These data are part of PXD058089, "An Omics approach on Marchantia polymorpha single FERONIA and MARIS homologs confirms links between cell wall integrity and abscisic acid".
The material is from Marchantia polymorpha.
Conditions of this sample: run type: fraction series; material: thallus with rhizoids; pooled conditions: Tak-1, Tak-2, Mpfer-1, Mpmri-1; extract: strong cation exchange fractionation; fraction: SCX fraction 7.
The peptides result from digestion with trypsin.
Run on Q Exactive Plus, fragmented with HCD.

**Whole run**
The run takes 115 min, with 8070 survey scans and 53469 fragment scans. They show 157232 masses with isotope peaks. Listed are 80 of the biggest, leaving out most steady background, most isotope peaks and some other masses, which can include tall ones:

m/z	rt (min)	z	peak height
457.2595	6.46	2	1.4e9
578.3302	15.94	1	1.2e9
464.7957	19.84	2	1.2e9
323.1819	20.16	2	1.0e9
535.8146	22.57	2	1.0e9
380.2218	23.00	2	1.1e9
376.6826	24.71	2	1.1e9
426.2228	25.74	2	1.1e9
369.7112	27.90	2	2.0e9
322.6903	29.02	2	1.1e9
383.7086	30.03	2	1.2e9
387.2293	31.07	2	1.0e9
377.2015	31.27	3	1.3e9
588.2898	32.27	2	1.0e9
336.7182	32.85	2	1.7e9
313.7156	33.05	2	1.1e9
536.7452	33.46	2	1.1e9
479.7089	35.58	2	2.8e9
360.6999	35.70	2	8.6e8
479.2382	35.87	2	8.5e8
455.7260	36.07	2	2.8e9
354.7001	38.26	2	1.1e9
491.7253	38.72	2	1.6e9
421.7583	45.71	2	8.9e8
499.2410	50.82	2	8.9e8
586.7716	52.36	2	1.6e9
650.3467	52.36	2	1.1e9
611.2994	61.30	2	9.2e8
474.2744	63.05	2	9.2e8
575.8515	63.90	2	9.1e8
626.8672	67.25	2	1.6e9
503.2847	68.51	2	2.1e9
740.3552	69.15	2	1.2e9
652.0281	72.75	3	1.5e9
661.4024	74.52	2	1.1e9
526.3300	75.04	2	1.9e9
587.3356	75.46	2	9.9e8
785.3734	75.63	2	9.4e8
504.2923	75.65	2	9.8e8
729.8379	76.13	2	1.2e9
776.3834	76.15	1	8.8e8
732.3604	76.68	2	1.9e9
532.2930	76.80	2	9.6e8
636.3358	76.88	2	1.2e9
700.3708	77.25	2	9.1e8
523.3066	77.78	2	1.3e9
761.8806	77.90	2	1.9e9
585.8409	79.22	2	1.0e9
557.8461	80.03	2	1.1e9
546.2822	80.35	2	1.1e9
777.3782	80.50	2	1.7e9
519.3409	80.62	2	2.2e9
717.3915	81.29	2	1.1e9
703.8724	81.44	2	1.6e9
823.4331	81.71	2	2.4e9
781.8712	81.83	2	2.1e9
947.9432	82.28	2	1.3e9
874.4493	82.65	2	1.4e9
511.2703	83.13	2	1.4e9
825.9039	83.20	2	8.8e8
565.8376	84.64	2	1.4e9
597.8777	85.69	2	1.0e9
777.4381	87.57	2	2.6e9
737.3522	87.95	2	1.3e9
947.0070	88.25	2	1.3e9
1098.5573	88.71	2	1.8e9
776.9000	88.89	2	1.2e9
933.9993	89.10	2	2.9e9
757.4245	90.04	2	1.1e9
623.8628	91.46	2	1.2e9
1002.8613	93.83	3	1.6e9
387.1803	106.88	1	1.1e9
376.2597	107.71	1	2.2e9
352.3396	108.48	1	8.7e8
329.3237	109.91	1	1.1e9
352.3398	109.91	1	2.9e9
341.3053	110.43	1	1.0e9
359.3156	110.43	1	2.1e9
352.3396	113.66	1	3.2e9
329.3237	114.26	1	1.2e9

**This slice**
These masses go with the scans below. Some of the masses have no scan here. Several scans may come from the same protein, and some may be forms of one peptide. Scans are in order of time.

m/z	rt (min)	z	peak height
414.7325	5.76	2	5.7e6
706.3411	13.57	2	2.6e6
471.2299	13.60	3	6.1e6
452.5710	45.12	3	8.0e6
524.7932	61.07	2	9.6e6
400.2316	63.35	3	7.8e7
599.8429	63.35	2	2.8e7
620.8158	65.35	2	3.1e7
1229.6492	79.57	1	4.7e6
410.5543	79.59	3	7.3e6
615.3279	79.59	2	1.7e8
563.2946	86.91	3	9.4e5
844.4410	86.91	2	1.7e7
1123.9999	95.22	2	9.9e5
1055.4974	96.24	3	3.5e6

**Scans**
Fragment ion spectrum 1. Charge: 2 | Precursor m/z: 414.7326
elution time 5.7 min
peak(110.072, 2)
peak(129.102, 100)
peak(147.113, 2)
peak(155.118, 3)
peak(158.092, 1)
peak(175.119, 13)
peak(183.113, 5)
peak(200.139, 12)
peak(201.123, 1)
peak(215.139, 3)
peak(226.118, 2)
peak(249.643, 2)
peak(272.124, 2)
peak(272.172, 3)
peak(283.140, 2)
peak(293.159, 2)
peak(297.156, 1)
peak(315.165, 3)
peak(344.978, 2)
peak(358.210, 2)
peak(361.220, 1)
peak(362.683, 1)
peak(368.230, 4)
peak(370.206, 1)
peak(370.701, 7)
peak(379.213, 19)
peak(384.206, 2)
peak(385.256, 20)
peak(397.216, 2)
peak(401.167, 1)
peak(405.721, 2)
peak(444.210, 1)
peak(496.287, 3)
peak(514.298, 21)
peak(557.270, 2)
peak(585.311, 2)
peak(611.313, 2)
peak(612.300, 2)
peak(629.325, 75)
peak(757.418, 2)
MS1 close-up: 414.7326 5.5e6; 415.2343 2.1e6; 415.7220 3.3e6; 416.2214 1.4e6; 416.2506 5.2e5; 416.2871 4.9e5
Peaks accounted for:
* 158.092 = y1-NH3
* 175.119 = y1
* 183.113 = b2-NH3
* 200.139 = b2
* 297.156 = b3-H2O
* 315.165 = b3
* 368.230 = y3-NH3
* 370.206 = y6-H2O^2+
* 370.701 = y6-NH3^2+
* 379.213 = y6^2+
* 385.256 = y3
* 444.210 = b4
* 496.287 = y4-H2O
* 514.298 = y4
* 611.313 = y5-H2O
* 612.300 = y5-NH3
* 629.325 = y5
* 757.418 = y6
Likeliest peptide: AKDEPLR (confidence 0.99)
Source protein: adenylate kinase (Mp_1g29550, A0AAF6AVL1)

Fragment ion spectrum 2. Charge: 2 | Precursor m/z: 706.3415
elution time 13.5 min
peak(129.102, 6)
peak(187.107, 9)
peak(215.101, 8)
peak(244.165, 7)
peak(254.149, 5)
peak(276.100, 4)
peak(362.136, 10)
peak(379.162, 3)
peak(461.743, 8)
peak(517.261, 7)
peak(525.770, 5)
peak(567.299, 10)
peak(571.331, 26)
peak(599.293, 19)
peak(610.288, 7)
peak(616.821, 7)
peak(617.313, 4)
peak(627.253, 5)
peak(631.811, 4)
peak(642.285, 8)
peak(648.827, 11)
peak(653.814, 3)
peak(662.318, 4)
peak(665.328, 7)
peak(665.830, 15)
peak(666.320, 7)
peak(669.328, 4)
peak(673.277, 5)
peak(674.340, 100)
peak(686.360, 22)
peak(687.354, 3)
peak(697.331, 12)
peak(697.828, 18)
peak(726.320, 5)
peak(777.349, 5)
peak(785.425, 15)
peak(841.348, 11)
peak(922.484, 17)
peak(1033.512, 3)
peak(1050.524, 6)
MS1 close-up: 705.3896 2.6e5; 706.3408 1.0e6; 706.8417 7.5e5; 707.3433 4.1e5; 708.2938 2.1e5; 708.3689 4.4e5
Peaks accounted for:
* 129.102 = y1-H2O
* 187.107 = a2
* 215.101 = b2
* 244.165 = y2
* 276.100 = internal M(ox)Q
* 362.136 = b3
* 461.743 = y8^2+
* 517.261 = y9-NH3^2+
* 525.770 = y9^2+
* 571.331 = y5
* 599.293 = y10^2+
* 627.253 = b5
* 648.827 = y11^2+
* 669.328 = y6-NH3
* 674.340 = precursor-CH4SO^2+
* 686.360 = y6
* 697.331 = precursor-H2O^2+
* 697.828 = precursor-NH3^2+
* 726.320 = b6
* 777.349 = b7-CH4SO
* 785.425 = y7
* 841.348 = b7
* 922.484 = y8
* 1033.512 = y9-NH3
* 1050.524 = y9
Likeliest peptide: DVM(ox)QHVDGNRPK (confidence 0.99)
Source protein: adenylate kinase (Mp_1g29550, A0AAF6AVL1)

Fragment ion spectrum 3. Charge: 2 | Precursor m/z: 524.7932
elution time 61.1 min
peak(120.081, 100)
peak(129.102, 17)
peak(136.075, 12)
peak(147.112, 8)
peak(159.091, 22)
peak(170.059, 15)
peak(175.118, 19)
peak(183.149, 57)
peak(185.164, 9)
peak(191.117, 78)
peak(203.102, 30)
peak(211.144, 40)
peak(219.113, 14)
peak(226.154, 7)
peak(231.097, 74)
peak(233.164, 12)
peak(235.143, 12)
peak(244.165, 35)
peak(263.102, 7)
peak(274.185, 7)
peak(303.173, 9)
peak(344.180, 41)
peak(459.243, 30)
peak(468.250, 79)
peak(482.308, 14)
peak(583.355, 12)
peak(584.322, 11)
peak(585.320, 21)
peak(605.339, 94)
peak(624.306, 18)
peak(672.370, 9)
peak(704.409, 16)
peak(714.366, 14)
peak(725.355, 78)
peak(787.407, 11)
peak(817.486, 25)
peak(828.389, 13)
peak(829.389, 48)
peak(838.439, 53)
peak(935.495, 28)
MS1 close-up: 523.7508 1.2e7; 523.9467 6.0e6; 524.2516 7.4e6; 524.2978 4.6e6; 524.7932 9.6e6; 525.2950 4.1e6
Peaks accounted for:
* 120.081 = imm F
* 175.118 = y1
* 183.149 = a2
* 211.144 = b2
* 459.243 = y8-H2O^2+
* 468.250 = y8^2+
* 624.306 = y5
* 725.355 = y6
* 838.439 = y7
* 935.495 = y8
Likeliest peptide: LPLTNTFSR (confidence 0.99)
Source protein: Plastid lipid-associated protein/fibrillin conserved domain-containing protein (AXG93_4548s1220, A0A176W8V6)

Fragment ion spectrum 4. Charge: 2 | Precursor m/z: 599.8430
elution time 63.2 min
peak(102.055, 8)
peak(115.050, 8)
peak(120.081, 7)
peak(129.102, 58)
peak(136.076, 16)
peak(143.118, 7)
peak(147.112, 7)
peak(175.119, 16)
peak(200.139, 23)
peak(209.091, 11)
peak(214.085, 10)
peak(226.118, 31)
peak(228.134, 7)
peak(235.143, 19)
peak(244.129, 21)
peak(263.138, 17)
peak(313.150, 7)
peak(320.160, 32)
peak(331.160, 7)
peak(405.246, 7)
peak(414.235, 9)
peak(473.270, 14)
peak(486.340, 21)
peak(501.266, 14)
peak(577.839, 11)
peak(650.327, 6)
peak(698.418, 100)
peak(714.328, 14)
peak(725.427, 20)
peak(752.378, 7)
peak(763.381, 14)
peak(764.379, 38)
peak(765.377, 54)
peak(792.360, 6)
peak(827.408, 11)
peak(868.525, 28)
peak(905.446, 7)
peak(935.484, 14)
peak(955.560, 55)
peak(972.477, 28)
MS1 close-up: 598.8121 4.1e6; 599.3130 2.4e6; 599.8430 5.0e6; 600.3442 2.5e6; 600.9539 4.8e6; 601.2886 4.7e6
Peaks accounted for:
* 175.119 = y1
* 226.118 = b2-H2O
* 244.129 = b2
* 313.150 = b3-H2O
* 331.160 = b3
* 473.270 = a5
* 486.340 = y4
* 501.266 = b5
* 698.418 = y6
* 868.525 = y8
* 955.560 = y9
Likeliest peptide: DKSGIPDVLVR (confidence 0.99)
Source protein: Plastid lipid-associated protein/fibrillin conserved domain-containing protein (AXG93_4548s1220, A0A176W8V6)

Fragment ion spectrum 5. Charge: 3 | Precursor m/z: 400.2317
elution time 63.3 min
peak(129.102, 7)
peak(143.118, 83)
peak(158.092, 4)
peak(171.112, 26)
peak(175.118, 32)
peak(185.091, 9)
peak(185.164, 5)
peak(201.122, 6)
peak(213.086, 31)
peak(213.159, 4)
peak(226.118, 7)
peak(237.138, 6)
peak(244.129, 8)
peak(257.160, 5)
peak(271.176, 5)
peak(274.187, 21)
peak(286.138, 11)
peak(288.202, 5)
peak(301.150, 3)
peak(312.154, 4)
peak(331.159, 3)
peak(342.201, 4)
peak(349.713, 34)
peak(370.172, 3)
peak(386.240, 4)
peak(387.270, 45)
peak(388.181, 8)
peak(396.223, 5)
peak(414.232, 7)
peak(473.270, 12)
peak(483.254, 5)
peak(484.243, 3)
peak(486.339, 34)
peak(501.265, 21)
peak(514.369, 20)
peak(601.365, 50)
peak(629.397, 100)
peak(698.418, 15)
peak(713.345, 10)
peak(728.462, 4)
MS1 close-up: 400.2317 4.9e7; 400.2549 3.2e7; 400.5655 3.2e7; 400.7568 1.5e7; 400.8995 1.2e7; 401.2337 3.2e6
The same neutral mass as scan 4, in a different charge state and at about the same time. Shared peaks include that scan's b2, b3, b5, y1, y4 and y6.
Peaks accounted for:
* 143.118 = internal GI-CO
* 158.092 = y1-NH3
* 171.112 = internal GI
* 175.118 = y1
* 185.091 = internal PD-CO
* 185.164 = internal VL-CO
* 213.086 = internal PD
* 213.159 = internal VL
* 226.118 = b2-H2O
* 244.129 = b2
* 257.160 = y2-NH3
* 274.187 = y2
* 312.154 = internal PDV
* 331.159 = b3
* 349.713 = y6^2+
* 370.172 = b4-H2O
* 386.240 = internal KSGI
* 387.270 = y3
* 388.181 = b4
* 473.270 = a5
* 483.254 = b5-H2O
* 484.243 = b5-NH3
* 486.339 = y4
* 501.265 = b5
* 601.365 = y5
* 698.418 = y6
* 713.345 = b7
Likeliest peptide: DKSGIPDVLVR (confidence 0.99)
Source protein: Plastid lipid-associated protein/fibrillin conserved domain-containing protein (AXG93_4548s1220, A0A176W8V6)

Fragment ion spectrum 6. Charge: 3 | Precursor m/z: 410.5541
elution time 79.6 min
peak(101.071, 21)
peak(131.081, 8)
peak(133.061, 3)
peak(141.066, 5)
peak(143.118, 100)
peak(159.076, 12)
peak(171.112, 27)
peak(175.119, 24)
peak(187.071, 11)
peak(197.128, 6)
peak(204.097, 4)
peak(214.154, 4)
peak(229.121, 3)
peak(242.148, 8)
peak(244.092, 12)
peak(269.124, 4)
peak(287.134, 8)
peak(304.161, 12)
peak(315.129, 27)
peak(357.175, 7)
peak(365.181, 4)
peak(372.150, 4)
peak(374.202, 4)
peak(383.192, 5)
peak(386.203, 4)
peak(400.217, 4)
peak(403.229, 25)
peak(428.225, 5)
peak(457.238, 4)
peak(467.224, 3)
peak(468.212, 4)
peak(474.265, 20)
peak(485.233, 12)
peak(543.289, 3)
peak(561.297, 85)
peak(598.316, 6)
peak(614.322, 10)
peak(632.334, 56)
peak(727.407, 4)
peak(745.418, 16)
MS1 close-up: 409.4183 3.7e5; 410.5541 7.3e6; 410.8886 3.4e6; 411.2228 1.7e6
Peaks accounted for:
* 101.071 = imm Q
* 131.081 = internal AS-CO
* 141.066 = internal AS-H2O
* 143.118 = a2
* 159.076 = internal AS
* 171.112 = b2
* 175.119 = y1
* 187.071 = internal AD
* 214.154 = a3
* 229.121 = y4-NH3^2+
* 242.148 = b3
* 244.092 = internal DQ
* 287.134 = y2-NH3
* 304.161 = y2
* 315.129 = internal ADQ
* 357.175 = b4
* 386.203 = y3-NH3
* 400.217 = internal QIAS
* 403.229 = y3
* 457.238 = y4-NH3
* 467.224 = b5-H2O
* 468.212 = b5-NH3
* 474.265 = y4
* 485.233 = b5
* 543.289 = y5-H2O
* 561.297 = y5
* 598.316 = b6
* 614.322 = y6-H2O
* 632.334 = y6
* 727.407 = y7-H2O
* 745.418 = y7
Likeliest peptide: GIADQIASAVER (confidence 0.99)
Source protein: Plastid lipid-associated protein/fibrillin conserved domain-containing protein (AXG93_4548s1220, A0A176W8V6)

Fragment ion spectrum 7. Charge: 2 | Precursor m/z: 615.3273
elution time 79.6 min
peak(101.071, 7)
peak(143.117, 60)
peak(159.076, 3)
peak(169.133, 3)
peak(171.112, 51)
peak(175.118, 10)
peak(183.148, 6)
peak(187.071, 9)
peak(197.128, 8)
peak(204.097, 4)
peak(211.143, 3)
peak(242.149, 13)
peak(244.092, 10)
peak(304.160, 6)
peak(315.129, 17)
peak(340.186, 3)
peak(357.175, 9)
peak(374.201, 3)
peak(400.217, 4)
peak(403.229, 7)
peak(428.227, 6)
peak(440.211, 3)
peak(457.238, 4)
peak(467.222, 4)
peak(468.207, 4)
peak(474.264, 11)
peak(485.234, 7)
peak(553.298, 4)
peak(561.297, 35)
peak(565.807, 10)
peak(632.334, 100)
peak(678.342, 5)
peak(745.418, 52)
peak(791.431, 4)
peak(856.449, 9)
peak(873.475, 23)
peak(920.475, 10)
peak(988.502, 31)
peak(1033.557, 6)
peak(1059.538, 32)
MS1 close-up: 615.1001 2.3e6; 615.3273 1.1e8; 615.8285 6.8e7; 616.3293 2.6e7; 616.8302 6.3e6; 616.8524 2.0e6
The same neutral mass as scan 6, in a different charge state and at about the same time. Recurring here: that scan's b5, y1, y2, y3, y4, y5, y6 and y7.
Peaks accounted for:
* 101.071 = imm Q
* 143.117 = a2
* 159.076 = internal AS
* 171.112 = b2
* 175.118 = y1
* 187.071 = internal AD
* 242.149 = b3
* 244.092 = internal DQ
* 304.160 = y2
* 315.129 = internal ADQ
* 357.175 = b4
* 400.217 = internal QIAS
* 403.229 = y3
* 457.238 = y4-NH3
* 467.222 = b5-H2O
* 468.207 = b5-NH3
* 474.264 = y4
* 485.234 = b5
* 561.297 = y5
* 632.334 = y6
* 745.418 = y7
* 856.449 = y8-NH3
* 873.475 = y8
* 988.502 = y9
* 1059.538 = y10
Likeliest peptide: GIADQIASAVER (confidence 0.99)
Source protein: Plastid lipid-associated protein/fibrillin conserved domain-containing protein (AXG93_4548s1220, A0A176W8V6)

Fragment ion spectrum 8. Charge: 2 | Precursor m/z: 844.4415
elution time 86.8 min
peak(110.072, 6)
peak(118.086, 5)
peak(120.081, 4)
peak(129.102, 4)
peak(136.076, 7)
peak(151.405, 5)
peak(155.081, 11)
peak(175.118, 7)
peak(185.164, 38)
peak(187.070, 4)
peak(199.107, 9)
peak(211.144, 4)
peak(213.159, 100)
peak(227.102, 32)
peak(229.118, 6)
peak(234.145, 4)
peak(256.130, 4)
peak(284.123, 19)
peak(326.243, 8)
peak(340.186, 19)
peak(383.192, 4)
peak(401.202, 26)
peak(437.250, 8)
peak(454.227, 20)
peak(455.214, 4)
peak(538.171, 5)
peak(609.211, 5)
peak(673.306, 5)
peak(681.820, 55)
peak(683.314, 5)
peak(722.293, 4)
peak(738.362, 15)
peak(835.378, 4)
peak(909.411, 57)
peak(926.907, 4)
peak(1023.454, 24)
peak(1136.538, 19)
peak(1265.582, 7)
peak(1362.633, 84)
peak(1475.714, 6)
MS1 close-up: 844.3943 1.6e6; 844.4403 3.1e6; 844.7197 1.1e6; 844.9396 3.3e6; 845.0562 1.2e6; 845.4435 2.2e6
Peaks accounted for:
* 136.076 = imm Y
* 175.118 = y1
* 185.164 = a2
* 199.107 = internal PE-CO
* 211.144 = internal IP
* 213.159 = b2
* 227.102 = internal PE
* 326.243 = b3
* 340.186 = internal IPE
* 437.250 = y3
* 454.227 = internal PELN
* 455.214 = y7^2+
* 673.306 = y11-NH3^2+
* 681.820 = y11^2+
* 683.314 = y5
* 738.362 = y12^2+
* 909.411 = y7
* 1023.454 = y8
* 1136.538 = y9
* 1265.582 = y10
* 1362.633 = y11
* 1475.714 = y12
Likeliest peptide: IVIPELNPEMDVYR (confidence 0.99)
Source protein: adenylate kinase (Mp_1g29550, A0AAF6AVL1)

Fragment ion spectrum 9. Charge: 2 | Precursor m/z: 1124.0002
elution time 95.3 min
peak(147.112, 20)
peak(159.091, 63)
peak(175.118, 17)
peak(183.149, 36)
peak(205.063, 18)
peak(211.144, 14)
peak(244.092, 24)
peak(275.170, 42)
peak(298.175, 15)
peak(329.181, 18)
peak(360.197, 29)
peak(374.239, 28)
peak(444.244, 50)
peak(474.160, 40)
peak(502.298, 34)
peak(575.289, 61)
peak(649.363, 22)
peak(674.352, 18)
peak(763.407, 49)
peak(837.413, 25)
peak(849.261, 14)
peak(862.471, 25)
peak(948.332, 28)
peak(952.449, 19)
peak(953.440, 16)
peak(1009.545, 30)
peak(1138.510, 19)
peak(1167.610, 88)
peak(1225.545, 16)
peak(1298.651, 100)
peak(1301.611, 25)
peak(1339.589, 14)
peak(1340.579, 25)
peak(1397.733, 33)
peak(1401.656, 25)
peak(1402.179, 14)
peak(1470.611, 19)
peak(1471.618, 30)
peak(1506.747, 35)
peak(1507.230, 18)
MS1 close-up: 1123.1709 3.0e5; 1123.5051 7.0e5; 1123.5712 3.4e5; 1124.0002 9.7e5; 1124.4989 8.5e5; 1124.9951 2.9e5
Peaks accounted for:
* 147.112 = y1
* 159.091 = imm W
* 275.170 = y3
* 374.239 = y4
* 474.160 = internal DWGD
* 502.298 = y6
* 649.363 = y7
* 763.407 = y8
* 849.261 = b7
* 862.471 = y9
* 948.332 = b8
* 1009.545 = y10
* 1167.610 = y12
* 1298.651 = y13
* 1397.733 = y14
Likeliest peptide: MDWGDDEVMGTFVNFGAVGAK at M+1 (confidence 0.99)
Source protein: adenylate kinase (Mp_1g29550, A0AAF6AVL1)

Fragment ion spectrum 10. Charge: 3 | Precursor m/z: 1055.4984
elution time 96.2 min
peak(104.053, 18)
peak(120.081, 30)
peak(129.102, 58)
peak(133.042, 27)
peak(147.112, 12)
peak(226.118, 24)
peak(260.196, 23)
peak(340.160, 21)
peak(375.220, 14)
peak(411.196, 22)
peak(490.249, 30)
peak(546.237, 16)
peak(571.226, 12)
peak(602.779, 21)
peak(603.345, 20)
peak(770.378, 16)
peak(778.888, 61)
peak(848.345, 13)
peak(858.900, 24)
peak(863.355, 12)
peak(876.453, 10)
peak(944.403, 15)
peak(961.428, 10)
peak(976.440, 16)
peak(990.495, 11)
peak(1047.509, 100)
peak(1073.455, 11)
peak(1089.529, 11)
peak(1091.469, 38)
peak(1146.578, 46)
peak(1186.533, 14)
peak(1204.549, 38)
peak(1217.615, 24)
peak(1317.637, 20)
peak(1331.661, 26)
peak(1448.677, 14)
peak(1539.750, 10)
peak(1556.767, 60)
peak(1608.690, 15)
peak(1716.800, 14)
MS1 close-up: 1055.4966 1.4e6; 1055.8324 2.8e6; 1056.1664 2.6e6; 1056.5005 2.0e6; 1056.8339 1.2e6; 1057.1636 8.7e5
Peaks accounted for:
* 104.053 = imm M
* 120.081 = imm F
* 129.102 = y1-H2O
* 133.042 = imm C(cam)
* 147.112 = y1
* 226.118 = internal PQ
* 260.196 = y2
* 340.160 = internal PQN
* 375.220 = y3
* 411.196 = internal PQNA
* 490.249 = y4
* 546.237 = b9^2+
* 602.779 = b10^2+
* 770.378 = y14-NH3^2+
* 778.888 = y14^2+
* 858.900 = y15^2+
* 876.453 = y7
* 944.403 = b8
* 990.495 = y8
* 1047.509 = y9
* 1073.455 = b9-H2O
* 1091.469 = b9
* 1146.578 = y10
* 1186.533 = b10-H2O
* 1204.549 = b10
* 1217.615 = y11
* 1317.637 = b11
* 1331.661 = y12
* 1448.677 = b12
* 1539.750 = y14-NH3
* 1556.767 = y14
* 1608.690 = b13
* 1716.800 = y15
Likeliest peptide: EVKPEDDMFILMC(cam)PQNAVGNC(cam)IIDDLK (confidence 0.99)
Source protein: adenylate kinase (Mp_1g29550, A0AAF6AVL1)

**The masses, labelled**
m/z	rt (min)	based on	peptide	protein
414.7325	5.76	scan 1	AKDEPLR	adenylate kinase (A0AAF6AVL1)
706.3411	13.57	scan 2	DVM(ox)QHVDGNRPK	adenylate kinase (A0AAF6AVL1)
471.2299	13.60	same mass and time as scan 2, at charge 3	DVM(ox)QHVDGNRPK	adenylate kinase (A0AAF6AVL1)
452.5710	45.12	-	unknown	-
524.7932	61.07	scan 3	LPLTNTFSR	Plastid lipid-associated protein/fibrillin conserved domain-containing protein (A0A176W8V6)
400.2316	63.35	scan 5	DKSGIPDVLVR	Plastid lipid-associated protein/fibrillin conserved domain-containing protein (A0A176W8V6)
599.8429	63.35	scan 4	DKSGIPDVLVR	Plastid lipid-associated protein/fibrillin conserved domain-containing protein (A0A176W8V6)
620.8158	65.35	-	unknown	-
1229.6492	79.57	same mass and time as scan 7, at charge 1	GIADQIASAVER	Plastid lipid-associated protein/fibrillin conserved domain-containing protein (A0A176W8V6)
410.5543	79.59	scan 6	GIADQIASAVER	Plastid lipid-associated protein/fibrillin conserved domain-containing protein (A0A176W8V6)
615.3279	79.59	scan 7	GIADQIASAVER	Plastid lipid-associated protein/fibrillin conserved domain-containing protein (A0A176W8V6)
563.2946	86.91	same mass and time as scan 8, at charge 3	IVIPELNPEMDVYR	adenylate kinase (A0AAF6AVL1)
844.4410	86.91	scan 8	IVIPELNPEMDVYR	adenylate kinase (A0AAF6AVL1)
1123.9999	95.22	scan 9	MDWGDDEVMGTFVNFGAVGAK at M+1	adenylate kinase (A0AAF6AVL1)
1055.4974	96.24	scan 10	EVKPEDDMFILMC(cam)PQNAVGNC(cam)IIDDLK	adenylate kinase (A0AAF6AVL1)

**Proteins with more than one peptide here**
- Scans 1, 2, 8, 9 and 10: 5 peptides of adenylate kinase (Mp_1g29550, A0AAF6AVL1). These scans cover residues 94-100, 279-290, 372-385 and 437-484 of its 615 residues.
- Scans 3, 4, 5, 6 and 7: 3 peptides of Plastid lipid-associated protein/fibrillin conserved domain-containing protein (AXG93_4548s1220, A0A176W8V6). These scans cover residues 237-248, 263-271 and 287-297 of its 316 residues.